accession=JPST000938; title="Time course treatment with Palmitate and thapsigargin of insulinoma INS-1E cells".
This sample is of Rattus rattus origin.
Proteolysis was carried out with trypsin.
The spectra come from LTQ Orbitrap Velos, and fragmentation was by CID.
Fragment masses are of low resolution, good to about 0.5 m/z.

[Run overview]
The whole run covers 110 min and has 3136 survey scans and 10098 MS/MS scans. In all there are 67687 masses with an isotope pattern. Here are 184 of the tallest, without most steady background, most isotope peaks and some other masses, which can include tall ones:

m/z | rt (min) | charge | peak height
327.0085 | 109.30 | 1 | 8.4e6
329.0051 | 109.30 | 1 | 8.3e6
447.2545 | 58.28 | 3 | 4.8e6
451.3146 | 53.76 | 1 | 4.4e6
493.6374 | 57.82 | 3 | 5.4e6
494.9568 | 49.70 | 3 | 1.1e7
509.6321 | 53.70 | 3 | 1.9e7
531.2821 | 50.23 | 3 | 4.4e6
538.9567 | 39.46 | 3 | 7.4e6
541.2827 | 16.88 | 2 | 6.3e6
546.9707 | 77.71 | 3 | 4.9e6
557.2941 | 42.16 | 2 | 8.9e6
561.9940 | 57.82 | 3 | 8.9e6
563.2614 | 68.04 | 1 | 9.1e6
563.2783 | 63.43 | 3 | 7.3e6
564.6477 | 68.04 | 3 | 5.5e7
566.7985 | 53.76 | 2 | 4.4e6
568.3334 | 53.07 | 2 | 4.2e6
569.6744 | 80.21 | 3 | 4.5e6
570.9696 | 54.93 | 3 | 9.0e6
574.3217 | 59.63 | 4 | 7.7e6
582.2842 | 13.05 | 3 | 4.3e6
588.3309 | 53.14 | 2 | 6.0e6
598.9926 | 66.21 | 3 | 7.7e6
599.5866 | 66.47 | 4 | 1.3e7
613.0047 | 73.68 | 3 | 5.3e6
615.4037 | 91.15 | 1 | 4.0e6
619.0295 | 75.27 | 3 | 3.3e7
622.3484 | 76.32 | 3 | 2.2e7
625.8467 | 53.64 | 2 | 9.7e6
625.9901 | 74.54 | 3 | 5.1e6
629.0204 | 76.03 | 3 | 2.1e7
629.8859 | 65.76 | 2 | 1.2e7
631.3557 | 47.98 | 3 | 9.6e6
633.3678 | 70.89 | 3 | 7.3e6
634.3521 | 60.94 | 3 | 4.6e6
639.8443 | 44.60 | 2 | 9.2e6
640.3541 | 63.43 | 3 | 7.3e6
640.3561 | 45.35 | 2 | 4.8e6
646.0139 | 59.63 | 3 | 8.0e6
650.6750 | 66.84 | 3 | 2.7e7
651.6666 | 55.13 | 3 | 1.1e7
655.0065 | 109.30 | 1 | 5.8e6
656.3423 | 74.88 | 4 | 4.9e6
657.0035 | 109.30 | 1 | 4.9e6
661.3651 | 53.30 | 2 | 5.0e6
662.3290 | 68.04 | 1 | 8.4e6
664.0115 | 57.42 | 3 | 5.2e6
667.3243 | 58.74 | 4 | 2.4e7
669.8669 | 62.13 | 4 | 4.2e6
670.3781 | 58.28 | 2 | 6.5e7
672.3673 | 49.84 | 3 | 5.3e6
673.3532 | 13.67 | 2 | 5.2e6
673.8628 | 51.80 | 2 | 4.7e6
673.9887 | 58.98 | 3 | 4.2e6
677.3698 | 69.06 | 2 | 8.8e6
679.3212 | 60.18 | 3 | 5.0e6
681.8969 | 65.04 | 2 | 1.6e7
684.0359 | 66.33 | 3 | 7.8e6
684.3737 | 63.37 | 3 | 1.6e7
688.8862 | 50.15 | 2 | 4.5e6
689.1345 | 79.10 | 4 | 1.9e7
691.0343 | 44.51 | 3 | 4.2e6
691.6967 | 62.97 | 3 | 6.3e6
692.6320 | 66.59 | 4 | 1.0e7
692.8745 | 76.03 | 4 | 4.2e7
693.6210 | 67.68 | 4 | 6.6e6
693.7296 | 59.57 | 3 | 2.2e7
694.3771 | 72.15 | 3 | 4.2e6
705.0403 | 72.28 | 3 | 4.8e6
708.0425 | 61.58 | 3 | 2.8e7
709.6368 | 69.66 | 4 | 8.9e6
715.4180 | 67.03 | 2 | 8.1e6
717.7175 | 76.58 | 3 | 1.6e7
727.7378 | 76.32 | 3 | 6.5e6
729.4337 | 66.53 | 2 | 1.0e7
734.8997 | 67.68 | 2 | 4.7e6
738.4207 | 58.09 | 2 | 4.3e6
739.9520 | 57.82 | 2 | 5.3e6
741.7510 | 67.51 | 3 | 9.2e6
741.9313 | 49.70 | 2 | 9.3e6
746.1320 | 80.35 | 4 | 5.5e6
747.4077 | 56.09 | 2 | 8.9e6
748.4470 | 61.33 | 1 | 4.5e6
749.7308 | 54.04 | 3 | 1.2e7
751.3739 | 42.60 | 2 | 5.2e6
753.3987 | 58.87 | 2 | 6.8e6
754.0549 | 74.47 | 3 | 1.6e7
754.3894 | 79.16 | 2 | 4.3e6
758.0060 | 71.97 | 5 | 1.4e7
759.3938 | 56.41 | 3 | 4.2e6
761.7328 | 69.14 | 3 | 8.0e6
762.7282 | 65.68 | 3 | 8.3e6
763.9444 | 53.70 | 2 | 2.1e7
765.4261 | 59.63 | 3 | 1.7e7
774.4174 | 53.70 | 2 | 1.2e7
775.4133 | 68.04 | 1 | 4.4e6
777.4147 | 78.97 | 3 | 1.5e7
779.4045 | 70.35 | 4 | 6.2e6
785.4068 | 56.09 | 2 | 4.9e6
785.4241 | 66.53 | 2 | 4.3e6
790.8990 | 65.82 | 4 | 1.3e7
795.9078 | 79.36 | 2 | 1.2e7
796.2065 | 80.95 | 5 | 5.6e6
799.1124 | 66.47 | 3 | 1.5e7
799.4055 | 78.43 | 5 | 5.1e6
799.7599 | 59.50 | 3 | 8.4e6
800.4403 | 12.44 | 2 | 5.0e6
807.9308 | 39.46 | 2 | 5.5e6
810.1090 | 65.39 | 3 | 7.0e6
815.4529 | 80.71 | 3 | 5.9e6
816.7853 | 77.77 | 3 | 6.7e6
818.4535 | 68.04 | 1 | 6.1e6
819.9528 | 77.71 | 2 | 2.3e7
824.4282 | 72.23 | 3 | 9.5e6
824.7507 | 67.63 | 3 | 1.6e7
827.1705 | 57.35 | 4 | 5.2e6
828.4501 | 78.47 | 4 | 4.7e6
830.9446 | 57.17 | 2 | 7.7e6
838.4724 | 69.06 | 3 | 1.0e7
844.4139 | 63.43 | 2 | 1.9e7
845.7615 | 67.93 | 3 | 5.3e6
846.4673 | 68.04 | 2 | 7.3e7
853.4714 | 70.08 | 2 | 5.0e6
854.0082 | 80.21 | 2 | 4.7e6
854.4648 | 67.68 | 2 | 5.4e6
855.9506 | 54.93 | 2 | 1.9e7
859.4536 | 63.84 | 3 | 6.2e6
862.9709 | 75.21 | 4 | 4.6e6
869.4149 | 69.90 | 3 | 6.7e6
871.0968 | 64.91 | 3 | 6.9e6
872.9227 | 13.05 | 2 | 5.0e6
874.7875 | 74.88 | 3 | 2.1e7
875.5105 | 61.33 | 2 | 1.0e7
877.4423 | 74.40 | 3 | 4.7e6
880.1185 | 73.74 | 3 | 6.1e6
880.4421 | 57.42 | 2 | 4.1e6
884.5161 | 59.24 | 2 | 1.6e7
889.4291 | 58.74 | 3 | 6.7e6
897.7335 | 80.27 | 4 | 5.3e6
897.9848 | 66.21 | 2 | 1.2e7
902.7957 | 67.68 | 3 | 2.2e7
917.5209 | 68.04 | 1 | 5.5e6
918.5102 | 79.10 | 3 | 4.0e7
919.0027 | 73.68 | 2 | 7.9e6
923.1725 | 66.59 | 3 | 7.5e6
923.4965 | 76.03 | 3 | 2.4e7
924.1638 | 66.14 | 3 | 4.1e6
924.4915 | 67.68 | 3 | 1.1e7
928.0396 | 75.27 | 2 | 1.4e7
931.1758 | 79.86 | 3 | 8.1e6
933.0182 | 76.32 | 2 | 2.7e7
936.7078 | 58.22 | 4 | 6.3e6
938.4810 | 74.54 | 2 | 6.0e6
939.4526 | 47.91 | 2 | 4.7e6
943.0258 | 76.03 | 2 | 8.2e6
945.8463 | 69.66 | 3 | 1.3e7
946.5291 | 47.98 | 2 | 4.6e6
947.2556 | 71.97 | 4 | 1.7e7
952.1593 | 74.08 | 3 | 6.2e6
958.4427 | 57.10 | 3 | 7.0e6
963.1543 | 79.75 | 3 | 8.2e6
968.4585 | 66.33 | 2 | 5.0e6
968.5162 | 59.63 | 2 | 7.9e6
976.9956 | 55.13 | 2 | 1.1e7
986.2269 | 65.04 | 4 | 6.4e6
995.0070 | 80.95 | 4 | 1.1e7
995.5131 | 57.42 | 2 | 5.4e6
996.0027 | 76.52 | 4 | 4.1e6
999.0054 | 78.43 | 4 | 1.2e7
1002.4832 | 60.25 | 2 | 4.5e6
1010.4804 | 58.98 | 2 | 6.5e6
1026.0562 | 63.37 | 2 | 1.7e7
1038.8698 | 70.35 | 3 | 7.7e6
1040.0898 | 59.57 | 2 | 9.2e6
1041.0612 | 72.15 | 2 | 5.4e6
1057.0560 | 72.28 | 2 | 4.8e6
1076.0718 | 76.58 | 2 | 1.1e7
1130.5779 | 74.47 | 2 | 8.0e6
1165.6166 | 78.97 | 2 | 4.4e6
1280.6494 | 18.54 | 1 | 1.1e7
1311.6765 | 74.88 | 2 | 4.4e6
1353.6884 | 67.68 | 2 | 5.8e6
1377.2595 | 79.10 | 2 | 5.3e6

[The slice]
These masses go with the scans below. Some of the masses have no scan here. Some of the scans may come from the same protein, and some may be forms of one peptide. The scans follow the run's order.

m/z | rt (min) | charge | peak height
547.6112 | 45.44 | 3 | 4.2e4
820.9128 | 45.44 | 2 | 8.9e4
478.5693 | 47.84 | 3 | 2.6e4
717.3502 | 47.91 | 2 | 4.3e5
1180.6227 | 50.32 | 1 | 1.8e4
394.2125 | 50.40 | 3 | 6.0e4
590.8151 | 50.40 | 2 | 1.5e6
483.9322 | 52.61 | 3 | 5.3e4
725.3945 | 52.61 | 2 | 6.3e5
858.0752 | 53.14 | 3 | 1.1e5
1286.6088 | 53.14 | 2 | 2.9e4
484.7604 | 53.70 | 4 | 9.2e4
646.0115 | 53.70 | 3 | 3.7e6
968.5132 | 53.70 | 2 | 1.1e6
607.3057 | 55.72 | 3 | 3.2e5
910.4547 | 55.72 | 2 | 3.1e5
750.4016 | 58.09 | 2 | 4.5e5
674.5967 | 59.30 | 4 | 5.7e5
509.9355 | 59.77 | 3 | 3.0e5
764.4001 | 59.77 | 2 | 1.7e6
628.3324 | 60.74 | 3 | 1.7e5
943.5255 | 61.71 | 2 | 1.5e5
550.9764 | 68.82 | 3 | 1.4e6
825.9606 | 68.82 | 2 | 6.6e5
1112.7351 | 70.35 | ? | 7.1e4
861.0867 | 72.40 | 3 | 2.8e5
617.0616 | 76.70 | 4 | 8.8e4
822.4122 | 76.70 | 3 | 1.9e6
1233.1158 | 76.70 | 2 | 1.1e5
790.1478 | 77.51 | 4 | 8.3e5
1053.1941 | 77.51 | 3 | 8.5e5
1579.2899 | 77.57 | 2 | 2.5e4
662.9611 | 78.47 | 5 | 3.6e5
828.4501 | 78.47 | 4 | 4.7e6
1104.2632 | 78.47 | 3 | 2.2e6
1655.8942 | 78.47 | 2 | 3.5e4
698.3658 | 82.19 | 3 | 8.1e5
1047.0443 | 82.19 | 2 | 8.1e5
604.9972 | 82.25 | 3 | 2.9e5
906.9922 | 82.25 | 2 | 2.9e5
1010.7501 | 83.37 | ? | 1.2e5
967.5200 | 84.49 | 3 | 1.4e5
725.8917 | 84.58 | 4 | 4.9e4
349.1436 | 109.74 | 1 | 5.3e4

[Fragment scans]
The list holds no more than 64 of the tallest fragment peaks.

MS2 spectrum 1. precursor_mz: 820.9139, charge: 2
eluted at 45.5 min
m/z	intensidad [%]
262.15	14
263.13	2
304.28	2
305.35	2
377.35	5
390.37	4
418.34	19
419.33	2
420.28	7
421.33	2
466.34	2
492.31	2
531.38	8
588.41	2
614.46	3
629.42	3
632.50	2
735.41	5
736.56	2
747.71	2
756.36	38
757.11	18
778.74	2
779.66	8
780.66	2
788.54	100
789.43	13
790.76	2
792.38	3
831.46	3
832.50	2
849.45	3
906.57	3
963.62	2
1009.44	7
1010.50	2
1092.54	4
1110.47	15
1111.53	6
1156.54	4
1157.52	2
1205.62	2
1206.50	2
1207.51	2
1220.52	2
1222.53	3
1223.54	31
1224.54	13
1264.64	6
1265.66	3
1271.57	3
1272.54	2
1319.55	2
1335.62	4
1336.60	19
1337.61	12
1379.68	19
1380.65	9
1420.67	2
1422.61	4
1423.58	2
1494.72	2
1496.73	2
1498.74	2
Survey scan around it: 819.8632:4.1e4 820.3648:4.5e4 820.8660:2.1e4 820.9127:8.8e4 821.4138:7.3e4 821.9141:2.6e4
Shortlist: {"(itraq8)-ILTC(cam)NGSVDDSR": "99%"}
Interpreted peaks:
- 1223.54: y11
- 1379.68: b10
- 418.34: b1
- 1110.47: y10
- 262.15: y2
- 1224.54: y11 13C
- 1380.65: b10 13C
- 531.38: b2
- 1009.44: y9
- 1111.53: y10 13C
- 1264.64: b9
- 735.41: y7
- 377.35: y3
- 390.37: a1
- 1092.54: y10-H2O
- 849.45: y8
- 1265.66: b9 13C
- 792.38: b4
- 831.46: y8-H2O
- 614.46: b3-H2O
- 906.57: b5
- 419.33: b1 13C
- 1206.50: y11-NH3
- 1205.62: y11-H2O
- 632.50: b3
- 1207.51: y11-NH3 13C
- 1010.50: y9 13C
- 736.56: y7 13C

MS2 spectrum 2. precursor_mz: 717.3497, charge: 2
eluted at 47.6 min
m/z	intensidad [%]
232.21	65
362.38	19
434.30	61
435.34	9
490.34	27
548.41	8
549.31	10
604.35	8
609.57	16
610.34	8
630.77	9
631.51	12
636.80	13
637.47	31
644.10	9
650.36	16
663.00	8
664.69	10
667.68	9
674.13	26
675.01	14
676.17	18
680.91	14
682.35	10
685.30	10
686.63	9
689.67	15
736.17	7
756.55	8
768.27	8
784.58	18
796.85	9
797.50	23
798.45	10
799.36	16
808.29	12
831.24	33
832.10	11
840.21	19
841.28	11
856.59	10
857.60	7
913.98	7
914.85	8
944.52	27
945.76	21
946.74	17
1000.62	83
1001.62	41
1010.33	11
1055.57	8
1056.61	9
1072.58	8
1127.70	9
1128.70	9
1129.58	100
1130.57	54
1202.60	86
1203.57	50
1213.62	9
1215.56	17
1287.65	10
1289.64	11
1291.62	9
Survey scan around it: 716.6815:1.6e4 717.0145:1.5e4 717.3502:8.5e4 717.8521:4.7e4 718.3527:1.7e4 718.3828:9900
Shortlist: {"(itraq8)-GQFFTDSN(deam)GR": "99%"}
Interpreted peaks:
- 1202.60: b8
- 1000.62: b6
- 232.21: y2
- 434.30: y4
- 1203.57: b8 13C
- 1001.62: b6 13C
- 637.47: b3
- 944.52: y8
- 490.34: b2
- 797.50: y7
- 362.38: b1
- 784.58: b4
- 650.36: y6
- 609.57: a3
- 549.31: y5
- 798.45: y7 13C
- 435.34: y4 13C
- 1072.58: y9
- 1055.57: y9-NH3
- 756.55: a4

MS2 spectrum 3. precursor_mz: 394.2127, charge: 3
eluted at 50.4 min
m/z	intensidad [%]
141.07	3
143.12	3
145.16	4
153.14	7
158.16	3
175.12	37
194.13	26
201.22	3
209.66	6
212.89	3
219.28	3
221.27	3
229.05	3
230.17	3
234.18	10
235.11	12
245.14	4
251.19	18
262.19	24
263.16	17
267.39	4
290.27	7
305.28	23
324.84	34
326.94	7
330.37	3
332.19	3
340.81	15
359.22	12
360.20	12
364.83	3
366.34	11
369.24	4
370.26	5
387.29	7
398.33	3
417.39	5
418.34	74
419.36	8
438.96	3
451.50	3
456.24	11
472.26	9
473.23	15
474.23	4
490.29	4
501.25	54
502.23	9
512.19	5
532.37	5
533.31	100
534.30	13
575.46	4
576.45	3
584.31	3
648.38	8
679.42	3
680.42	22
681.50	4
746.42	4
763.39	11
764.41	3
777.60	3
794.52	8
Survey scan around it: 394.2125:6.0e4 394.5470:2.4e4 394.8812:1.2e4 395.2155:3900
Shortlist: {"(itraq8)-LDFNPDR": "99%"}
Interpreted peaks:
- 533.31: b2
- 418.34: b1
- 501.25: y4
- 175.12: y1
- 324.84: y5²⁺
- 194.13: y3²⁺
- 680.42: b3
- 251.19: y4²⁺
- 340.81: b3²⁺
- 534.30: b2 13C
- 763.39: y6
- 502.23: y4 13C
- 794.52: b4
- 419.36: b1 13C
- 648.38: y5
- 290.27: y2
- 387.29: y3
- 369.24: y3-H2O
- 681.50: b3 13C
- 158.16: y1-NH3
- 764.41: y6 13C

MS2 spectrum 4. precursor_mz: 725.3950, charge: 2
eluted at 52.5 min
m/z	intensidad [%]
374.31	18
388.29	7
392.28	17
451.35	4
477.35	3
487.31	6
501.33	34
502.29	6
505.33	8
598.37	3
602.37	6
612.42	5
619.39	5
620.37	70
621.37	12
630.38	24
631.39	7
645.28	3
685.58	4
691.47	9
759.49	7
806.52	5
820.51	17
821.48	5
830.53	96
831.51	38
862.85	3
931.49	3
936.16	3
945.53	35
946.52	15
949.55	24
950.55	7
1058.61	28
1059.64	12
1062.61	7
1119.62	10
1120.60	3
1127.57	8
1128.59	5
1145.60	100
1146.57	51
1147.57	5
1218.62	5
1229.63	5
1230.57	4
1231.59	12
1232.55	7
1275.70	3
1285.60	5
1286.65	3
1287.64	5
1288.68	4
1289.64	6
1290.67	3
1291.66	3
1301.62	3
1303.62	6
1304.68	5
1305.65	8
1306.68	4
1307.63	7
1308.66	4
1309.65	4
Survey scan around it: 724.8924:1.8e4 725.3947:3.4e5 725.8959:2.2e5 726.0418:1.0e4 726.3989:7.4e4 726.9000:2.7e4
Shortlist: {"(itraq8)-SIDAEELGVGR": "99%"}
Interpreted peaks:
- 830.53: y8
- 620.37: b3
- 831.51: y8 13C
- 945.53: y9
- 501.33: y5
- 1058.61: y10
- 630.38: y6
- 949.55: b6
- 392.28: b1
- 820.51: b5
- 946.52: y9 13C
- 1059.64: y10 13C
- 621.37: b3 13C
- 1119.62: b8
- 691.47: b4
- 505.33: b2
- 950.55: b6 13C
- 1062.61: b7
- 759.49: y7
- 631.39: y6 13C
- 388.29: y4
- 502.29: y5 13C
- 602.37: b3-H2O
- 487.31: b2-H2O
- 612.42: y6-H2O
- 821.48: b5 13C
- 1218.62: b9
- 477.35: a2
- 931.49: b6-H2O
- 1275.70: b10
- 1120.60: b8 13C

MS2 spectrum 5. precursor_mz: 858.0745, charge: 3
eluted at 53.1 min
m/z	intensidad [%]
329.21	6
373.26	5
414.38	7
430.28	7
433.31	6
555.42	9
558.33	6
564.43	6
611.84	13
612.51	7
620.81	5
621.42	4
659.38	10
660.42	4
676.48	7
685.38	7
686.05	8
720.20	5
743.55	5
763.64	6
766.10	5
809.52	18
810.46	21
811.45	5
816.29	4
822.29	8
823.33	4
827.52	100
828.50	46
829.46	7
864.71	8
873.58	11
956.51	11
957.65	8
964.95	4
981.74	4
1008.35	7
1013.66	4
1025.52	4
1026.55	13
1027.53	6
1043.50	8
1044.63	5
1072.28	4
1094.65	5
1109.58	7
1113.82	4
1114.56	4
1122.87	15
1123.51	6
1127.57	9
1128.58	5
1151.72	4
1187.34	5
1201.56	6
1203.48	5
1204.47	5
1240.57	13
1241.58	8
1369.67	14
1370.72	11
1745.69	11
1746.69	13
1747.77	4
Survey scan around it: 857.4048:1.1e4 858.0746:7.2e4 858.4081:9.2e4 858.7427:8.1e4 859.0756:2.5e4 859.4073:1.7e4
Shortlist: {"(itraq8)-QTFESETLEC(cam)SEPATQTGPR": "99%"}
Interpreted peaks:
- 827.52: y8
- 828.50: y8 13C
- 810.46: b4
- 1122.87: b17²⁺
- 1369.67: b9
- 1026.55: b6
- 1240.57: b8
- 1746.69: b12 13C
- 873.58: b12²⁺
- 1745.69: b12
- 956.51: y9
- 1370.72: b9 13C
- 659.38: y6
- 1127.57: b7
- 1241.58: b8 13C
- 1043.50: y10
- 430.28: y4
- 414.38: y8²⁺
- 1109.58: b7-H2O
- 433.31: b1
- 558.33: y5
- 329.21: y3
- 1027.53: b6 13C
- 1128.58: b7 13C
- 811.45: b4 13C
- 1203.48: y11
- 1044.63: y10 13C
- 660.42: y6 13C
- 1025.52: y10-H2O

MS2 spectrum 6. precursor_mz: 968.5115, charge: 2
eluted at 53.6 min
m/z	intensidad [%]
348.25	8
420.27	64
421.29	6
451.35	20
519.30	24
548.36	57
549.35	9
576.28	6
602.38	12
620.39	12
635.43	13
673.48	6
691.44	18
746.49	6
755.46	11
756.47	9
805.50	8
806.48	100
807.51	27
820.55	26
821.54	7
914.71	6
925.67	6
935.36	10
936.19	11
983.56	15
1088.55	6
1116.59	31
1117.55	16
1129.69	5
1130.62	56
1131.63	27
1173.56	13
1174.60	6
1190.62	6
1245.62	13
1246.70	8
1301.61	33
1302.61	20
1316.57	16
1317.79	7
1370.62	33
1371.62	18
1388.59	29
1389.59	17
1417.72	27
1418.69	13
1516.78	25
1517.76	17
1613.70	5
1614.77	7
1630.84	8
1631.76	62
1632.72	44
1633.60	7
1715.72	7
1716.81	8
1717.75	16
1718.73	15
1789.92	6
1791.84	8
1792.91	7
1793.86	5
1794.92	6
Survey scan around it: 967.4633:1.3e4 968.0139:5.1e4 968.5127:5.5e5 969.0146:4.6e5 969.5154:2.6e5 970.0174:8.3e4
Shortlist: {"(itraq8)-DVTADFYGQSPK(itraq8)": "99%"}
Interpreted peaks:
- 806.48: b5
- 420.27: b1
- 548.36: y2
- 1130.62: y7
- 1370.62: b10-H2O
- 1301.61: b9
- 1116.59: b7
- 1388.59: b10
- 807.51: b5 13C
- 1131.63: y7 13C
- 1417.72: y10
- 820.55: y5
- 1516.78: y11
- 519.30: b2
- 451.35: y1
- 1302.61: b9 13C
- 691.44: b4
- 1389.59: b10 13C
- 1517.76: y11 13C
- 1117.55: b7 13C
- 1316.57: y9
- 983.56: y6
- 635.43: y3
- 1245.62: y8
- 1173.56: b8
- 1418.69: y10 13C
- 602.38: b3-H2O
- 620.39: b3
- 549.35: y2 13C
- 1246.70: y8 13C
- 821.54: y5 13C
- 421.29: b1 13C
- 746.49: y4-NH3
- 1088.55: a7
- 673.48: b4-H2O
- 1174.60: b8 13C

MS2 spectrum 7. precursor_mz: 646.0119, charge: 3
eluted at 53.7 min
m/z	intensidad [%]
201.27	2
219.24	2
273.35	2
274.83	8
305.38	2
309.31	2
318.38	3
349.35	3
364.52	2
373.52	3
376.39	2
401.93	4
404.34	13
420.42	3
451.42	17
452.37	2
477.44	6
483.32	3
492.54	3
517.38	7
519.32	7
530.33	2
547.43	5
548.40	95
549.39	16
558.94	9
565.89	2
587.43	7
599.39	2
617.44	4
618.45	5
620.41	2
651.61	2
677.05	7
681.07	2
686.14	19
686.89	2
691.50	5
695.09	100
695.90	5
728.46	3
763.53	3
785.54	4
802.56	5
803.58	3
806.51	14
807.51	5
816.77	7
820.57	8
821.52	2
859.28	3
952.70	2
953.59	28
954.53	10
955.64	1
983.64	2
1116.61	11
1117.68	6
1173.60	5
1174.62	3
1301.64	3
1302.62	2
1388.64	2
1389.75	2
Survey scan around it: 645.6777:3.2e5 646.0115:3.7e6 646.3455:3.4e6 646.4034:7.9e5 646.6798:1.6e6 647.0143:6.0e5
Same neutral mass as scan 6, in a different charge state and at about the same time. Recurring here: that scan's b7, b8, b9, b10, y1, y2, y5 and y6.
Shortlist: {"(itraq8)-DVTADFYGQSPK(itraq8)": "99%"}
Interpreted peaks:
- 695.09: b10²⁺
- 548.40: y2
- 953.59: b6
- 686.14: b10-H2O²⁺
- 451.42: y1
- 549.39: y2 13C
- 806.51: b5
- 1116.61: b7
- 954.53: b6 13C
- 558.94: b7²⁺
- 820.57: y5
- 274.83: y2²⁺
- 587.43: b8²⁺
- 519.32: b2
- 477.44: b6²⁺
- 1117.68: b7 13C
- 802.56: y5-H2O
- 807.51: b5 13C
- 1173.60: b8
- 691.50: b4
- 618.45: y3-NH3
- 617.44: y3-H2O
- 763.53: y4
- 420.42: b1
- 483.32: y6-H2O²⁺
- 1301.64: b9
- 492.54: y6²⁺
- 318.38: y3²⁺
- 1174.62: b8 13C
- 620.41: b3
- 1302.62: b9 13C
- 452.37: y1 13C
- 821.52: y5 13C
- 1388.64: b10
- 983.64: y6
- 1389.75: b10 13C

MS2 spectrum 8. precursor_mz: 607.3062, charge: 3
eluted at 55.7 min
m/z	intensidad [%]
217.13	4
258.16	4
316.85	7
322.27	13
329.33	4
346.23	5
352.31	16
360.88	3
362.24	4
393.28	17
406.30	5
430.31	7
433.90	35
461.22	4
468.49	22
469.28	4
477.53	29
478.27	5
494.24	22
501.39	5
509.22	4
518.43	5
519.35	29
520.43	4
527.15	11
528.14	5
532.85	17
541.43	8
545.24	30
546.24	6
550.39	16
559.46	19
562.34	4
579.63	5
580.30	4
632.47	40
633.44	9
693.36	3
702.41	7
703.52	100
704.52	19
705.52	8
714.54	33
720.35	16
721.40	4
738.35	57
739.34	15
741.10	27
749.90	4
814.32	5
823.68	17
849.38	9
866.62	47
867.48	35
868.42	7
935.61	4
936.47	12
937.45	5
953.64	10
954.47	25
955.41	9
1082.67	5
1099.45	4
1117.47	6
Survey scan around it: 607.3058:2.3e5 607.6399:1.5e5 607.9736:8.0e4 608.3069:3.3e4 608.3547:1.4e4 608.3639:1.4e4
Shortlist: {"(itraq8)-TILAYSEEDTAM(ox)R": "99%"}
Interpreted peaks:
- 703.52: b4
- 738.35: y6
- 866.62: b5
- 632.47: b3
- 433.90: b5²⁺ or y7²⁺
- 714.54: b10²⁺
- 519.35: b2
- 477.53: b6²⁺
- 741.10: b11-H2O²⁺
- 954.47: y8
- 494.24: y4
- 468.49: b6-H2O²⁺
- 559.46: y9²⁺
- 704.52: b4 13C
- 823.68: b12²⁺
- 532.85: b7-H2O²⁺
- 393.28: y3
- 720.35: y6-H2O
- 550.39: y9-H2O²⁺
- 352.31: b4²⁺
- 739.34: y6 13C
- 322.27: y2
- 936.47: y8-H2O
- 953.64: b6
- 849.38: y7-H2O
- 955.41: y8 13C
- 633.44: b3 13C
- 1117.47: y9
- 1082.67: b7
- 501.39: b2-H2O
- 406.30: b1
- 721.40: y6-H2O 13C
- 935.61: b6-H2O
- 749.90: b11²⁺
- 520.43: b2 13C

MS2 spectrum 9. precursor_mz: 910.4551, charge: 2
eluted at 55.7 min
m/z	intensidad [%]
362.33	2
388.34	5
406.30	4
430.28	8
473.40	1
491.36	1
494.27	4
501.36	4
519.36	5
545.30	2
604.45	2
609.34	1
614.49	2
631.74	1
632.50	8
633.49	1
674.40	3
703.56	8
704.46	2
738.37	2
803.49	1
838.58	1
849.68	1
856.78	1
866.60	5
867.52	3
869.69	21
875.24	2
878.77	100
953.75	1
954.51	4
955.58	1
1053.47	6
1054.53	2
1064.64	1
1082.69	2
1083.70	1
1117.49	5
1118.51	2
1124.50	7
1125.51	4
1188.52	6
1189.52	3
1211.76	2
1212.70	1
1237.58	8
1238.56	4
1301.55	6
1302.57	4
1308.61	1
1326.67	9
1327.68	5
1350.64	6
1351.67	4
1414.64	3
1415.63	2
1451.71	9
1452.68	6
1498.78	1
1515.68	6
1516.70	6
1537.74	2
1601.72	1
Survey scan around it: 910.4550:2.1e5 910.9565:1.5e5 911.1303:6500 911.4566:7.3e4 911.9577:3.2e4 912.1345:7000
The same neutral mass as scan 8, at another charge and at about the same time. Shared peaks include scan 8's b2, b3, b4, b5, b7, y4, y8 and y9.
Shortlist: {"(itraq8)-TILAYSEEDTAM(ox)R": "99%"}
Interpreted peaks:
- 1326.67: b9
- 632.50: b3
- 703.56: b4
- 1188.52: y10
- 1301.55: y11
- 866.60: b5
- 519.36: b2
- 1117.49: y9
- 1327.68: b9 13C
- 501.36: b2-H2O
- 954.51: y8
- 494.27: y4
- 406.30: b1
- 1302.57: y11 13C
- 1189.52: y10 13C
- 1414.64: y12
- 1118.51: y9 13C
- 1082.69: b7
- 1415.63: y12 13C
- 704.46: b4 13C
- 604.45: a3
- 614.49: b3-H2O
- 609.34: y5
- 491.36: a2
- 1064.64: b7-H2O
- 633.49: b3 13C
- 955.58: y8 13C
- 1498.78: b11
- 1083.70: b7 13C

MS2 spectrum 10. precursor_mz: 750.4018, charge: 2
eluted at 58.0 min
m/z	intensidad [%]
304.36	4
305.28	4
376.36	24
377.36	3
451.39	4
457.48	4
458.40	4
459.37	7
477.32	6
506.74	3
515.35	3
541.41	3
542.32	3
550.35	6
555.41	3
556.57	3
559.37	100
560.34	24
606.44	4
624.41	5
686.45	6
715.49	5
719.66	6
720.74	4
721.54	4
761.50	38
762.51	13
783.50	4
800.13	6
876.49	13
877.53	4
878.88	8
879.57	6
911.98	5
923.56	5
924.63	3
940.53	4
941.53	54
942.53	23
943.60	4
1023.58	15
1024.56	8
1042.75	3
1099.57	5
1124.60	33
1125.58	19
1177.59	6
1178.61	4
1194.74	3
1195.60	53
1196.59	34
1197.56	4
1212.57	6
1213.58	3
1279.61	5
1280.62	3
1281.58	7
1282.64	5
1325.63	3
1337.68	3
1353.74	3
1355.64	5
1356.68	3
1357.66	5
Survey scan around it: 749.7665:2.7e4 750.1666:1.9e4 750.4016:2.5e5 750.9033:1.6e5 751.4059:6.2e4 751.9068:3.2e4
Shortlist: {"(itraq8)-ATFDSDTGLLR": "99%"}
Interpreted peaks:
- 559.37: y5
- 941.53: b6
- 761.50: y7
- 1124.60: y10
- 376.36: b1
- 560.34: y5 13C
- 942.53: b6 13C
- 1125.58: y10 13C
- 1023.58: y9
- 762.51: y7 13C
- 876.49: y8
- 459.37: b2-H2O
- 477.32: b2
- 1212.57: b9
- 1099.57: b8
- 624.41: b3
- 923.56: b6-H2O
- 721.54: b4-H2O
- 877.53: y8 13C
- 606.44: b3-H2O
- 458.40: y4
- 1325.63: b10
- 1213.58: b9 13C
- 541.41: y5-H2O
- 924.63: b6-H2O 13C
- 377.36: b1 13C

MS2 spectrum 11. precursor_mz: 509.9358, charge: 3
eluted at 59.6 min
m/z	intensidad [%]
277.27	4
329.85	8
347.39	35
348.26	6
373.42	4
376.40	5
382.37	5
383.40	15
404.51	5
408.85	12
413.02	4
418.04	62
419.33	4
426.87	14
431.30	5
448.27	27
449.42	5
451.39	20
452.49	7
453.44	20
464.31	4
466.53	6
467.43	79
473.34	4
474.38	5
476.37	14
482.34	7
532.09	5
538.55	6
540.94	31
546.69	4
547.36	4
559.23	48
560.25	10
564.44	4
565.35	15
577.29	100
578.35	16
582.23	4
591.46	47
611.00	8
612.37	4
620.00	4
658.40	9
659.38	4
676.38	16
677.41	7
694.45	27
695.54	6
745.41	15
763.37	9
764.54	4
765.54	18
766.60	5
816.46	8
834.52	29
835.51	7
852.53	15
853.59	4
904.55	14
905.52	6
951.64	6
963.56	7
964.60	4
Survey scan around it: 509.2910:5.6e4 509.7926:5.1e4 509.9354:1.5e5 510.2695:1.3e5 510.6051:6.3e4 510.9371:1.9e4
Shortlist: {"(itraq8)-LFEASVETGDR": "99%"}
Interpreted peaks:
- 577.29: y5
- 467.43: b6-H2O²⁺
- 418.04: y8²⁺
- 591.46: b8²⁺
- 347.39: y3
- 540.94: b7²⁺
- 834.52: y8 or b5-H2O
- 694.45: b3
- 448.27: y4
- 765.54: b4
- 578.35: y5 13C
- 676.38: y6
- 565.35: b2
- 852.53: b5
- 745.41: y7-H2O
- 383.40: b4²⁺
- 426.87: b5²⁺
- 476.37: b6²⁺
- 408.85: y8-H2O²⁺
- 658.40: y6-H2O
- 763.37: y7
- 816.46: y8-H2O
- 963.56: y9
- 482.34: y9²⁺
- 951.64: b6
- 695.54: b3 13C
- 449.42: y4 13C
- 382.37: y7²⁺
- 766.60: b4 13C
- 620.00: b9²⁺
- 964.60: y9 13C
- 764.54: y7 13C
- 853.59: b5 13C

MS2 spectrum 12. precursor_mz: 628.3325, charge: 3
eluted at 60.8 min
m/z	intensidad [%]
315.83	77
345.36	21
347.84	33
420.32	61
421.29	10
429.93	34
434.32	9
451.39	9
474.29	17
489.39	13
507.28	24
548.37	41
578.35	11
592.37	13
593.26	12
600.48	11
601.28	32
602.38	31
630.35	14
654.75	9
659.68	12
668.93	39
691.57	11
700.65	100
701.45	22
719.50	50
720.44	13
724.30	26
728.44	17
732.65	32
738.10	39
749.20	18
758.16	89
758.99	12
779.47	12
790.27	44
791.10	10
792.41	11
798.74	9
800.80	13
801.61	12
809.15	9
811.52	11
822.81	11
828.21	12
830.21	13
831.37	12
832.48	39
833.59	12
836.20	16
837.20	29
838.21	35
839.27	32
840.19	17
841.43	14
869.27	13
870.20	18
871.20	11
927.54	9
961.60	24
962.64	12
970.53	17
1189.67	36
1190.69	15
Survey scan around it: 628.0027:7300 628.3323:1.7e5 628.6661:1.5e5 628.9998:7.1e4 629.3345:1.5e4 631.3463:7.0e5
Shortlist: {"(itraq8)-DSIVLELDREM(ox)SR": "99%"}
Interpreted peaks:
- 420.32: b1
- 719.50: b4
- 738.10: b10²⁺
- 832.48: b5
- 1189.67: b8
- 347.84: y5²⁺
- 732.65: y12²⁺
- 961.60: b6
- 507.28: b2
- 1190.69: b8 13C
- 592.37: a3
- 720.44: b4 13C
- 833.59: b5 13C
- 962.64: b6 13C
- 811.52: b11²⁺
- 421.29: b1 13C

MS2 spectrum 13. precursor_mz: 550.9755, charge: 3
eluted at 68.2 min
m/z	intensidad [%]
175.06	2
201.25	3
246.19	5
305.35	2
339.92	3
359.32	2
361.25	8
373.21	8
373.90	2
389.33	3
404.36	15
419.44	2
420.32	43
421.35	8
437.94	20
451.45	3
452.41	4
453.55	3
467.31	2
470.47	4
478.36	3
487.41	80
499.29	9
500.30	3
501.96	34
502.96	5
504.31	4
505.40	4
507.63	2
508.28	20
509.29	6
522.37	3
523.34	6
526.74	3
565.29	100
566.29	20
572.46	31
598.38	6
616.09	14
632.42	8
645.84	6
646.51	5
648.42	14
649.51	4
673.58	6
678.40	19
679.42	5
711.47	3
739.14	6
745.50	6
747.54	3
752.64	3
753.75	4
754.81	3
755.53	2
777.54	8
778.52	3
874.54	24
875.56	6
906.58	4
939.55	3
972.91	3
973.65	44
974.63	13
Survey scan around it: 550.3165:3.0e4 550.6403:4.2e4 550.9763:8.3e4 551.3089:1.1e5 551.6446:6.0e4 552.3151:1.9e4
Shortlist: {"(itraq8)-VGGNIEVLGFN(deam)AR": "98%"}
Interpreted peaks:
- 565.29: y5
- 487.41: b7²⁺
- 973.65: b7
- 572.46: b9²⁺
- 874.54: b6
- 437.94: b6²⁺
- 566.29: y5 13C
- 508.28: y4
- 678.40: y6
- 404.36: b1
- 974.63: b7 13C
- 632.42: b4
- 361.25: y3
- 777.54: y7
- 745.50: b5
- 875.56: b6 13C
- 509.29: y4 13C
- 679.42: y6 13C
- 246.19: y2
- 906.58: y8
- 389.33: y7²⁺
- 339.92: y6²⁺
- 778.52: y7 13C

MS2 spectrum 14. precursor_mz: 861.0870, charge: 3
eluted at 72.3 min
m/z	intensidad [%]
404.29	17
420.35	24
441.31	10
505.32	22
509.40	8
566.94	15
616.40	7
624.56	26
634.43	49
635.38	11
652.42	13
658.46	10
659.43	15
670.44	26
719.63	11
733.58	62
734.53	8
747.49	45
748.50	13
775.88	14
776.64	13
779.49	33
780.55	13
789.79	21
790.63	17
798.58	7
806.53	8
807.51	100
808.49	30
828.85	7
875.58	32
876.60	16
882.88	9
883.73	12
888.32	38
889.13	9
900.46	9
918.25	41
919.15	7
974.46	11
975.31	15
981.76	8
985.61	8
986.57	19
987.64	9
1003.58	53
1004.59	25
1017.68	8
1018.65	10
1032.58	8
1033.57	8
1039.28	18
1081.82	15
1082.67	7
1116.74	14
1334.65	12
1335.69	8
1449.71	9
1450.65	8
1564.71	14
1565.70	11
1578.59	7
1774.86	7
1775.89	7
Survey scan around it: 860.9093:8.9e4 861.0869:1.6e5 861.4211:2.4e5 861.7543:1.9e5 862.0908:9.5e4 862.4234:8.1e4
Shortlist: {"(itraq8)-DSYHPLDDW(diox)IQQIETTQR": "90%"}
Interpreted peaks:
- 807.51: b4
- 733.58: b9²⁺
- 1003.58: y8
- 634.43: y5
- 747.49: y6
- 918.25: b12²⁺
- 888.32: y14²⁺
- 779.49: a4
- 875.58: y7
- 808.49: b4 13C
- 670.44: b3
- 624.56: b8²⁺
- 1004.59: y8 13C
- 420.35: b1
- 505.32: y4
- 789.79: b10²⁺
- 986.57: y8-NH3
- 1039.28: b14²⁺
- 404.29: y3
- 876.60: y7 13C
- 1081.82: y17²⁺
- 566.94: b7²⁺
- 1116.74: y9
- 1564.71: y12
- 652.42: b3-H2O
- 748.50: y6 13C
- 1334.65: y10
- 635.38: y5 13C
- 974.46: b13²⁺
- 1565.70: y12 13C
- 987.64: y8-NH3 13C
- 1449.71: y11
- 985.61: y8-H2O
- 1335.69: y10 13C
- 509.40: b6²⁺
- 1017.68: b6
- 1450.65: y11 13C
- 1774.86: y14
- 616.40: y5-H2O
- 1775.89: y14 13C

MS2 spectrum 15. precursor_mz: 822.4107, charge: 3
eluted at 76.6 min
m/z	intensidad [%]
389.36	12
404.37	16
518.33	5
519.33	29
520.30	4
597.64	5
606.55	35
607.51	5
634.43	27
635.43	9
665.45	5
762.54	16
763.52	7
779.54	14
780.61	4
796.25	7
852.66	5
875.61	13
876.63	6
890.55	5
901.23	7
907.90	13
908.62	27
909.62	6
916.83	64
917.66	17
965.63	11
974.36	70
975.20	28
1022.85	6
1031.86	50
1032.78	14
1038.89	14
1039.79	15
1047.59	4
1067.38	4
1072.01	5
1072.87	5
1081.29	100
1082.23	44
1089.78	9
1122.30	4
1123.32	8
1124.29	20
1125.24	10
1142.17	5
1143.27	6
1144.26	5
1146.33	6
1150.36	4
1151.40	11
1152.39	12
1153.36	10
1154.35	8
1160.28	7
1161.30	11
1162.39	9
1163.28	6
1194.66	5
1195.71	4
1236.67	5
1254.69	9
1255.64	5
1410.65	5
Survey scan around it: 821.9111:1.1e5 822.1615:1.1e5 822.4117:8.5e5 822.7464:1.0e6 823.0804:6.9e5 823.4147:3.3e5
Shortlist: {"(itraq8)-VDDQIYSEFRENFETLR": "99%"}
Interpreted peaks:
- 974.36: y15²⁺
- 916.83: y14²⁺
- 1031.86: y16²⁺
- 606.55: y9²⁺ or a3
- 519.33: b2
- 634.43: b3
- 908.62: y7
- 762.54: b4
- 404.37: b1
- 779.54: y6
- 875.61: b5
- 389.36: y3
- 635.43: b3 13C
- 1254.69: b8
- 1089.78: b15²⁺
- 763.52: b4 13C
- 901.23: b12²⁺
- 796.25: y12²⁺
- 876.63: b5 13C
- 1146.33: b16²⁺
- 909.62: y7 13C
- 852.66: y13²⁺
- 890.55: y7-H2O
- 518.33: y4
- 665.45: y5
- 1255.64: b8 13C
- 1194.66: y9-NH3
- 780.61: y6 13C
- 1195.71: y9-NH3 13C
- 1047.59: y8-NH3
- 520.30: b2 13C

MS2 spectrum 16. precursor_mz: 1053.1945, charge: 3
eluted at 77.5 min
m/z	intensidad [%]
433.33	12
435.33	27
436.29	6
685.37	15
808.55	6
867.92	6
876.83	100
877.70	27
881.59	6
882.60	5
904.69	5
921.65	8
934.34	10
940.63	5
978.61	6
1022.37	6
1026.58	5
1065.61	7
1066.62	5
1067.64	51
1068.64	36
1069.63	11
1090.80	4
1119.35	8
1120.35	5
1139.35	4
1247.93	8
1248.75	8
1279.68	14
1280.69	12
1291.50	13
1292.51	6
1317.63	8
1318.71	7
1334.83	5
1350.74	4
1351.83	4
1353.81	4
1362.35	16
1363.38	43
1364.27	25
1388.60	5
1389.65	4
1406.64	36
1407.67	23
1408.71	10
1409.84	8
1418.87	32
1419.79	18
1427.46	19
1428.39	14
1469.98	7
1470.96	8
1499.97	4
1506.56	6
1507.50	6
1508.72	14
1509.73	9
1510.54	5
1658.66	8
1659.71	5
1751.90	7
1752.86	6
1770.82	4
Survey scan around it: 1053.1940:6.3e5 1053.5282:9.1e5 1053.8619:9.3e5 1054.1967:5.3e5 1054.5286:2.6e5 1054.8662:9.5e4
Shortlist: {"(itraq8)-QGSSGSLGSPEDSRGTAPDSVFALDFLR": "99%"}
Interpreted peaks:
- 876.83: y16²⁺
- 1067.64: y9
- 1363.38: y27²⁺
- 1406.64: b12
- 1068.64: y9 13C
- 435.33: y3
- 1407.67: b12 13C
- 1362.35: b25²⁺
- 1279.68: y11
- 1508.72: y14
- 1291.50: y25²⁺ or b11
- 433.33: b1
- 1280.69: y11 13C
- 934.34: y17²⁺
- 1509.73: y14 13C
- 1247.93: y24²⁺ or b23²⁺
- 1119.35: y21²⁺
- 921.65: b7
- 1751.90: y16
- 1065.61: b9
- 436.29: y3 13C
- 881.59: y7
- 978.61: b8
- 1752.86: y16 13C
- 808.55: b6
- 1066.62: b9 13C
- 904.69: b16²⁺
- 1388.60: b12-H2O
- 1334.83: y26²⁺
- 1139.35: b21²⁺
- 1351.83: y12 13C
- 1090.80: y20²⁺
- 1350.74: y12

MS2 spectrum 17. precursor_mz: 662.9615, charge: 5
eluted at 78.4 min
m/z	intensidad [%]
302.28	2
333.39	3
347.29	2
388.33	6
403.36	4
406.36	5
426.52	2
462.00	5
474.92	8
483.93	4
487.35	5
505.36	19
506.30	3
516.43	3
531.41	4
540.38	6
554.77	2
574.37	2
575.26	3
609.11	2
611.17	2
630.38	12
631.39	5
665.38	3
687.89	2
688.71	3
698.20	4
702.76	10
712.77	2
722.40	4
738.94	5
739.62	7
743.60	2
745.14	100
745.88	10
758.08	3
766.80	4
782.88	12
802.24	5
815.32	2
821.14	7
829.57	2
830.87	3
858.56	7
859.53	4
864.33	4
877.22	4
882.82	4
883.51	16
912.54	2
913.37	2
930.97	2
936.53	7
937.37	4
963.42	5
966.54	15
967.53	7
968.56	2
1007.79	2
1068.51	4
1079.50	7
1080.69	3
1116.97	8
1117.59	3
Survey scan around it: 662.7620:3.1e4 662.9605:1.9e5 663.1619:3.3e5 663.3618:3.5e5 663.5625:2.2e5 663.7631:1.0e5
Shortlist: {"(itraq8)-TVC(cam)GEDLPPLTYEQLK(itraq8)DLNLLDR": "99%"}
Interpreted peaks:
- 745.14: y16³⁺
- 505.36: b2
- 966.54: b6
- 630.38: y5
- 782.88: y17³⁺
- 702.76: y9²⁺
- 1116.97: y16²⁺
- 967.53: b6 13C
- 858.56: y7
- 1079.50: b7
- 406.36: b1
- 487.35: b2-H2O
- 631.39: y5 13C
- 403.36: y3
- 722.40: b4
- 859.53: y7 13C
- 1080.69: b7 13C
- 516.43: y4
- 665.38: b3
- 506.30: b2 13C
- 912.54: y12²⁺
- 743.60: y6

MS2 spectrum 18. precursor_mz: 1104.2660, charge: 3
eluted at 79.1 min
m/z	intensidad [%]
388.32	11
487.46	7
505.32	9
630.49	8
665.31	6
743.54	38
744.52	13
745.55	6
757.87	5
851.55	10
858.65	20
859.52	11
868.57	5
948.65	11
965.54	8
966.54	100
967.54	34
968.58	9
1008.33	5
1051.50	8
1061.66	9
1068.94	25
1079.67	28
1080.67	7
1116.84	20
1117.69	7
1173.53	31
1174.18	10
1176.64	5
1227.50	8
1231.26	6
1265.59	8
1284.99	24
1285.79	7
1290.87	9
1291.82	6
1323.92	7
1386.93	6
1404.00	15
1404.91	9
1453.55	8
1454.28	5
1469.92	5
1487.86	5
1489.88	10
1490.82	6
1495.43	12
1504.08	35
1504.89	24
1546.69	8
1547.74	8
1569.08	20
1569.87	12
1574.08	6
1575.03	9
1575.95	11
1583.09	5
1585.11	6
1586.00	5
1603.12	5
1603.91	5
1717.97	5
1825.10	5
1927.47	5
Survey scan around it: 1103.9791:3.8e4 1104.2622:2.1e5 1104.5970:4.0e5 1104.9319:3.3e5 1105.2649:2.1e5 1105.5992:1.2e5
Same neutral mass as scan 17, at another charge. Recurring here: scan 17's b2, b6, b7, y5, y6, y7 and y16²⁺.
Shortlist: {"(itraq8)-TVC(cam)GEDLPPLTYEQLK(itraq8)DLNLLDR": "99%"}
Interpreted peaks:
- 966.54: b6
- 743.54: y6
- 967.54: b6 13C
- 1173.53: y17²⁺
- 1079.67: b7
- 1284.99: b17²⁺
- 1569.08: b22²⁺
- 1116.84: y16²⁺
- 858.65: y7
- 1404.00: y9
- 859.52: y7 13C
- 948.65: b6-H2O
- 851.55: b5
- 505.32: b2
- 1061.66: b7-H2O
- 1290.87: y8
- 1404.91: y9 13C
- 630.49: y5
- 1227.50: b16²⁺
- 1453.55: y22²⁺
- 1323.92: y20²⁺
- 1080.67: b7 13C
- 487.46: b2-H2O
- 1291.82: y8 13C
- 1176.64: b8
- 1469.92: b11-H2O
- 1487.86: b11

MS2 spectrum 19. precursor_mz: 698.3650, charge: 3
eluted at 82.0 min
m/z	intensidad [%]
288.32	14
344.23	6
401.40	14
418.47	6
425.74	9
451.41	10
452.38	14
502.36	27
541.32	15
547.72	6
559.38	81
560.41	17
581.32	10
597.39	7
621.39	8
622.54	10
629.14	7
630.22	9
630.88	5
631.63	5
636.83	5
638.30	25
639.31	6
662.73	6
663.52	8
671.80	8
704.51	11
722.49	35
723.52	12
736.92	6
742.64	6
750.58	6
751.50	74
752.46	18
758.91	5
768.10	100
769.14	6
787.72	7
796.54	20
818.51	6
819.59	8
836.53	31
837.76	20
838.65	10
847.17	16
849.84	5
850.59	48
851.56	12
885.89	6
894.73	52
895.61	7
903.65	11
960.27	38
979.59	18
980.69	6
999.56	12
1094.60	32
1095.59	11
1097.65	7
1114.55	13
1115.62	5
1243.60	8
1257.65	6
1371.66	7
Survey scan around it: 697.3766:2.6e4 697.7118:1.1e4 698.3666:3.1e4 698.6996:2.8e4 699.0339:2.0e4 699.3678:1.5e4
Shortlist: {"(itraq8)-FEGIVEDYNYGTLLR": "99%"}
Interpreted peaks:
- 768.10: b10²⁺
- 559.38: y5
- 751.50: b4
- 894.73: b13-H2O²⁺
- 850.59: b5
- 960.27: b14²⁺
- 722.49: y6
- 1094.60: b7
- 836.53: y7
- 502.36: y4
- 638.30: b3
- 796.54: b11²⁺
- 752.46: b4 13C
- 979.59: b6
- 560.41: y5 13C
- 847.17: b12²⁺
- 541.32: y5-H2O
- 452.38: b1
- 401.40: y3
- 288.32: y2
- 1114.55: y9
- 851.56: b5 13C
- 999.56: y8
- 1095.59: b7 13C
- 704.51: y6-H2O
- 903.65: b13²⁺
- 622.54: y10²⁺
- 581.32: b2
- 671.80: y11²⁺
- 1243.60: y10
- 1371.66: b9
- 1097.65: y9-NH3
- 1257.65: b8
- 818.51: y7-H2O
- 639.31: b3 13C
- 980.69: b6 13C
- 1115.62: y9 13C
- 758.91: b10-H2O²⁺

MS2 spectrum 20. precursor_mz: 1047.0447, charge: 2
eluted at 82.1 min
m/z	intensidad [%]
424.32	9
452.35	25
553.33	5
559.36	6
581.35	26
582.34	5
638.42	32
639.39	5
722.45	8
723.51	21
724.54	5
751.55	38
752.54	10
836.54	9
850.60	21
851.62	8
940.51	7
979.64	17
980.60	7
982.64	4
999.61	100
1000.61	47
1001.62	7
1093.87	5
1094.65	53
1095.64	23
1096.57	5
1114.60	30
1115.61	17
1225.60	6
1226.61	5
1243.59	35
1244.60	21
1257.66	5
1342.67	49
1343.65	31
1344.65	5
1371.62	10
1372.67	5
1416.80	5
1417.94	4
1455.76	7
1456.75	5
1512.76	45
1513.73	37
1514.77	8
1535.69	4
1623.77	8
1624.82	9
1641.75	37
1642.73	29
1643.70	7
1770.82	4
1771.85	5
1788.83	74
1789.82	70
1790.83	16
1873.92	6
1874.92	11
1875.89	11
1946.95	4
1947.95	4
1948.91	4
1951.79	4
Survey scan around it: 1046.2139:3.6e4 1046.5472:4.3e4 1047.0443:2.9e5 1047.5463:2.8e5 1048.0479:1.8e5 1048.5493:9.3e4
The same neutral mass as scan 19, in a different charge state and at about the same time. Recurring here: that scan's b8, b9, y5, y6, y7, y8, y9 and y10.
Shortlist: {"(itraq8)-FEGIVEDYNYGTLLR": "99%"}
Interpreted peaks:
- 999.61: y8
- 1094.65: b7
- 1342.67: y11
- 1000.61: y8 13C
- 1512.76: y13
- 751.55: b4
- 1641.75: y14
- 1513.73: y13 13C
- 1243.59: y10
- 638.42: b3
- 1343.65: y11 13C
- 1114.60: y9
- 1642.73: y14 13C
- 581.35: b2
- 452.35: b1
- 1095.64: b7 13C
- 850.60: b5
- 723.51: a4
- 1244.60: y10 13C
- 1115.61: y9 13C
- 979.64: b6
- 1371.62: b9
- 752.54: b4 13C
- 424.32: a1
- 836.54: y7
- 1624.82: y14-NH3
- 851.62: b5 13C
- 722.45: y6
- 1623.77: y14-H2O
- 1455.76: y12
- 980.60: b6 13C
- 559.36: y5
- 1225.60: y10-H2O
- 639.39: b3 13C
- 1456.75: y12 13C
- 1372.67: b9 13C
- 582.34: b2 13C
- 1257.66: b8
- 553.33: a2
- 982.64: y8-NH3

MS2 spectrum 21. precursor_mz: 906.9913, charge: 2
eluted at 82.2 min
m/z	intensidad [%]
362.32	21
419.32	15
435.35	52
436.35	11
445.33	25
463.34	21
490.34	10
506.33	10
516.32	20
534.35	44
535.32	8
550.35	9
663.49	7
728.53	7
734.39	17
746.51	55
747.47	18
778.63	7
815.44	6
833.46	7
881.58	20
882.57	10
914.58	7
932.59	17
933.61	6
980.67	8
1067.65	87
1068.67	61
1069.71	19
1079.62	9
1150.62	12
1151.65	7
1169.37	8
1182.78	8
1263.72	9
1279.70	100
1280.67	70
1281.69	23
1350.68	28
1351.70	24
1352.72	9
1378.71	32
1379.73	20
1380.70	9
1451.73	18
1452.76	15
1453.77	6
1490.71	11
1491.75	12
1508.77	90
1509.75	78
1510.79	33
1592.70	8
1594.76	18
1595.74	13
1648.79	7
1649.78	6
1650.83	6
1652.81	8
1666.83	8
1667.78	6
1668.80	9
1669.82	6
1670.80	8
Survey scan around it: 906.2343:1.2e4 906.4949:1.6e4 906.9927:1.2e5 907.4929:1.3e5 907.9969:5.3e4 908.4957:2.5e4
Compared with scan 16, this peptide measures about 1344.59 Da lighter. Shared peaks include that scan's y7, y9, y11 and y12.
Shortlist: {"(itraq8)-GTAPDSVFALDFLR": "99%"}
Interpreted peaks:
- 1279.70: y11
- 1067.65: y9
- 1280.67: y11 13C
- 1068.67: y9 13C
- 746.51: b5
- 435.35: y3 or a2
- 534.35: b3
- 1378.71: b11
- 1350.68: y12
- 445.33: b2-H2O
- 1351.70: y12 13C
- 463.34: b2
- 362.32: b1
- 881.58: y7
- 1379.73: b11 13C
- 516.32: b3-H2O
- 747.47: b5 13C
- 1451.73: y13
- 932.59: b7
- 734.39: y6
- 1452.76: y13 13C
- 1150.62: b9
- 506.33: a3
- 882.57: y7 13C
- 1079.62: b8
- 1263.72: b10
- 550.35: y4
- 535.32: b3 13C
- 980.67: y8
- 1182.78: y10
- 833.46: b6
- 728.53: b5-H2O
- 663.49: y5
- 914.58: b7-H2O
- 1151.65: b9 13C
- 933.61: b7 13C
- 815.44: b6-H2O

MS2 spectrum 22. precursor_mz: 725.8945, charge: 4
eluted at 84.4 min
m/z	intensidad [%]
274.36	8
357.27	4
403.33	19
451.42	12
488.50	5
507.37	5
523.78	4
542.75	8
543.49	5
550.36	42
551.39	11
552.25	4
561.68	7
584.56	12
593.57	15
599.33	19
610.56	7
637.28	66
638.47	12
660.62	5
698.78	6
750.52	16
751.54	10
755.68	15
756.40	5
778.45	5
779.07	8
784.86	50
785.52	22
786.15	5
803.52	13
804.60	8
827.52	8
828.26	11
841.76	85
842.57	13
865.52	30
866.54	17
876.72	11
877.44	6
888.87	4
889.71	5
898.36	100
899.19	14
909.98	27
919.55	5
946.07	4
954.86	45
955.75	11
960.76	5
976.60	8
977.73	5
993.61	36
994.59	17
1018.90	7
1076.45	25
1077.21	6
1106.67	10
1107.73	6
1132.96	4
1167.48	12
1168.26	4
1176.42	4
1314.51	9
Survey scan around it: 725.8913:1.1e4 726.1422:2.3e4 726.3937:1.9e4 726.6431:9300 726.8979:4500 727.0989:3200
Shortlist: {"(itraq8)-FDHVPLATPNGDILIQDLSFEVR": "90%"}
Interpreted peaks:
- 898.36: b14²⁺
- 841.76: b13²⁺
- 637.28: y5
- 784.86: b12²⁺
- 954.86: b15²⁺
- 550.36: y4
- 993.61: y8
- 865.52: y7
- 1076.45: b17²⁺
- 403.33: y3
- 994.59: y8 13C
- 866.54: y7 13C
- 750.52: y6
- 593.57: b8²⁺
- 803.52: b4
- 1167.48: b19-H2O²⁺ or y21²⁺
- 638.47: y5 13C
- 551.39: y4 13C
- 1106.67: y9
- 751.54: y6 13C
- 1314.51: b21²⁺
- 779.07: y21³⁺
- 274.36: y2
- 804.60: b4 13C
- 976.60: y8-NH3
- 610.56: y10²⁺
- 1018.90: b16²⁺
- 1107.73: y9 13C
- 507.37: b6²⁺
- 977.73: y8-NH3 13C
- 1132.96: b18²⁺
- 1176.42: b19²⁺

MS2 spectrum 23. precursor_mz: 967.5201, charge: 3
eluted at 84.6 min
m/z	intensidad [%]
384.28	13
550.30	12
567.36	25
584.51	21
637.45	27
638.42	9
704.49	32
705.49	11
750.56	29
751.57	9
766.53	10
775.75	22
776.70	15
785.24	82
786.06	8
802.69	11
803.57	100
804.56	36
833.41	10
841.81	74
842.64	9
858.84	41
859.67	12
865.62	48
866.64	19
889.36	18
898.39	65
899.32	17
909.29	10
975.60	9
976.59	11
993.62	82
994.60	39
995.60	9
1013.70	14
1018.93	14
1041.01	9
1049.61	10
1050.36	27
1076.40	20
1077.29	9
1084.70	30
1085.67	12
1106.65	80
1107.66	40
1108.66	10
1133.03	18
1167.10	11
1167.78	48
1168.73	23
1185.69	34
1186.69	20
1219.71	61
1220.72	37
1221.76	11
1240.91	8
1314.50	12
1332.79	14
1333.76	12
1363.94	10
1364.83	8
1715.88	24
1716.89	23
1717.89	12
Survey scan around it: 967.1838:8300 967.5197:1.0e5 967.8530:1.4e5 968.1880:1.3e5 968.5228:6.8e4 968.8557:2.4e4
Same neutral mass as scan 22, in a different charge state and at about the same time. The peaks in common include that scan's b18²⁺, b21²⁺, y4, y5, y6, y7, y8 and y9.
Shortlist: {"(itraq8)-FDHVPLATPNGDILIQDLSFEVR": "99%"}
Interpreted peaks:
- 803.57: b4
- 785.24: b12²⁺
- 993.62: y8
- 1106.65: y9
- 841.81: b13²⁺
- 898.39: b14²⁺
- 1219.71: y10
- 865.62: y7
- 1167.78: y21²⁺ or b8-H2O
- 858.84: y15²⁺
- 1107.66: y9 13C
- 994.60: y8 13C
- 1220.72: y10 13C
- 804.56: b4 13C
- 1185.69: b8
- 704.49: b3
- 1084.70: b7
- 750.56: y6
- 637.45: y5
- 567.36: b2
- 1715.88: y15
- 1716.89: y15 13C
- 1186.69: b8 13C
- 1076.40: b17²⁺
- 866.64: y7 13C
- 1133.03: b18²⁺
- 1332.79: y11
- 1018.93: b16²⁺
- 1013.70: b6
- 1314.50: b21²⁺
- 1085.67: b7 13C
- 1333.76: y11 13C
- 550.30: y4
- 976.59: y8-NH3
- 705.49: b3 13C
- 909.29: y16²⁺
- 1363.94: b22²⁺
- 1049.61: y19²⁺
- 638.42: y5 13C
- 751.57: y6 13C
- 975.60: y8-H2O
- 1240.91: b20-H2O²⁺

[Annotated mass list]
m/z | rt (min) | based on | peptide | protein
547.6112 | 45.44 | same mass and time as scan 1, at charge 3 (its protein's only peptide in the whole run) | (itraq8)-ILTC(cam)NGSVDDSR | Mkln1 (rests on one peptide)
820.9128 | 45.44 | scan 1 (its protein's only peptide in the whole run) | (itraq8)-ILTC(cam)NGSVDDSR | Mkln1 (rests on one peptide)
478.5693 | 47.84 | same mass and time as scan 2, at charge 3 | (itraq8)-GQFFTDSN(deam)GR | Man2b1
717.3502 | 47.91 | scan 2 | (itraq8)-GQFFTDSN(deam)GR | Man2b1
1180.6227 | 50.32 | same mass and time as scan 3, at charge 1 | (itraq8)-LDFNPDR | Cyp51a1
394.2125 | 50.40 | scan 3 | (itraq8)-LDFNPDR | Cyp51a1
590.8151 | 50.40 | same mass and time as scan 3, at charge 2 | (itraq8)-LDFNPDR | Cyp51a1
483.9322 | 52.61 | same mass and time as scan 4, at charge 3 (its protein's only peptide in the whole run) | (itraq8)-SIDAEELGVGR | Sgsm2 (rests on one peptide)
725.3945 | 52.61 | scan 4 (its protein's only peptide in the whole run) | (itraq8)-SIDAEELGVGR | Sgsm2 (rests on one peptide)
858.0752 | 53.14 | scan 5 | (itraq8)-QTFESETLEC(cam)SEPATQTGPR | Dock8
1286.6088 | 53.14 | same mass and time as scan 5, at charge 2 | (itraq8)-QTFESETLEC(cam)SEPATQTGPR | Dock8
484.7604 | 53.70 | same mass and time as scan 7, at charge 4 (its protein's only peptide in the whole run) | (itraq8)-DVTADFYGQSPK(itraq8) | Dpp7 (rests on one peptide)
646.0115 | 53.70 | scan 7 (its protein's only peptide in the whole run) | (itraq8)-DVTADFYGQSPK(itraq8) | Dpp7 (rests on one peptide)
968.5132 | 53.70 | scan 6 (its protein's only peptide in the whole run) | (itraq8)-DVTADFYGQSPK(itraq8) | Dpp7 (rests on one peptide)
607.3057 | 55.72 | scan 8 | (itraq8)-TILAYSEEDTAM(ox)R | Dock8
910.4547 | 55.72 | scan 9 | (itraq8)-TILAYSEEDTAM(ox)R | Dock8
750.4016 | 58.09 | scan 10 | (itraq8)-ATFDSDTGLLR | Man2b1
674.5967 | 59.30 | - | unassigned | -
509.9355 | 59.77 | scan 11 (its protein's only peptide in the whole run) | (itraq8)-LFEASVETGDR | Lap3 (rests on one peptide)
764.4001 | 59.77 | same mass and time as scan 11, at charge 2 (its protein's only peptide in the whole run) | (itraq8)-LFEASVETGDR | Lap3 (rests on one peptide)
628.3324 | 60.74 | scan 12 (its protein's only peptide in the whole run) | (itraq8)-DSIVLELDREM(ox)SR | Cope (rests on one peptide)
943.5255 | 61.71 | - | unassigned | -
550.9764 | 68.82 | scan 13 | (itraq8)-VGGNIEVLGFN(deam)AR | Chd4
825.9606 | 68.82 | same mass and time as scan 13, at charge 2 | (itraq8)-VGGNIEVLGFN(deam)AR | Chd4
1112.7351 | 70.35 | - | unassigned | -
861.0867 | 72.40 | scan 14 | (itraq8)-DSYHPLDDW(diox)IQQIETTQR | Dst
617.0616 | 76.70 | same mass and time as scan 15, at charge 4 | (itraq8)-VDDQIYSEFRENFETLR | Pbdc1
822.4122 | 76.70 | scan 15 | (itraq8)-VDDQIYSEFRENFETLR | Pbdc1
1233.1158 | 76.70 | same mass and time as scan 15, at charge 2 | (itraq8)-VDDQIYSEFRENFETLR | Pbdc1
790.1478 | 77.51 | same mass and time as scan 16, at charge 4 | (itraq8)-QGSSGSLGSPEDSRGTAPDSVFALDFLR | Surf6
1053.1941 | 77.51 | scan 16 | (itraq8)-QGSSGSLGSPEDSRGTAPDSVFALDFLR | Surf6
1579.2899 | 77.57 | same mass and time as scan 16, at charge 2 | (itraq8)-QGSSGSLGSPEDSRGTAPDSVFALDFLR | Surf6
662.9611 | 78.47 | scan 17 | (itraq8)-TVC(cam)GEDLPPLTYEQLK(itraq8)DLNLLDR | Cyp51a1
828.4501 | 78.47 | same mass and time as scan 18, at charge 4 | (itraq8)-TVC(cam)GEDLPPLTYEQLK(itraq8)DLNLLDR | Cyp51a1
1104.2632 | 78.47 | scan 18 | (itraq8)-TVC(cam)GEDLPPLTYEQLK(itraq8)DLNLLDR | Cyp51a1
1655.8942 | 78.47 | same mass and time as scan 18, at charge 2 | (itraq8)-TVC(cam)GEDLPPLTYEQLK(itraq8)DLNLLDR | Cyp51a1
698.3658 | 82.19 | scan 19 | (itraq8)-FEGIVEDYNYGTLLR | Pbdc1
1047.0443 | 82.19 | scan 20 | (itraq8)-FEGIVEDYNYGTLLR | Pbdc1
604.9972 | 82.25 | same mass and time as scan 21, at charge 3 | (itraq8)-GTAPDSVFALDFLR | Surf6
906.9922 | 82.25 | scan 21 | (itraq8)-GTAPDSVFALDFLR | Surf6
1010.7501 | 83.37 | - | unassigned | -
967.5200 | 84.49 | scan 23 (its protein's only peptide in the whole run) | (itraq8)-FDHVPLATPNGDILIQDLSFEVR | Abcd3 (rests on one peptide)
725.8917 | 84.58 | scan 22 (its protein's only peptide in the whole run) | (itraq8)-FDHVPLATPNGDILIQDLSFEVR | Abcd3 (rests on one peptide)
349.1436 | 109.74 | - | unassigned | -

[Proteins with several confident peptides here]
- Scans 2 and 10: 2 peptides of Alpha-mannosidase (Man2b1, F7FG85, Rattus norvegicus). These scans cover residues 625-635 and 752-761 of its 1020 residues.
- Scans 3, 17 and 18: 2 peptides of Lanosterol 14-alpha demethylase (Cyp51a1, Q64654, Rattus norvegicus). These scans cover residues 343-365 and 419-425 of its 503 residues.
- Scans 5, 8 and 9: 2 peptides of Dedicator of cytokinesis 8 (Dock8, A0A8I6A829, Rattus norvegicus). These scans cover residues 164-183 and 1579-1591 of its 2102 residues.
- Scans 15, 19 and 20: 2 peptides of Polysaccharide biosynthesis domain containing 1 (Pbdc1, G3V6C3, Rattus norvegicus). These scans cover residues 67-83 and 108-122 of its 228 residues.
- Scans 16 and 21: 2 peptides of Surfeit 6 (Surf6, Q5BJZ4, Rattus norvegicus). These scans cover residues 88-115 of its 354 residues.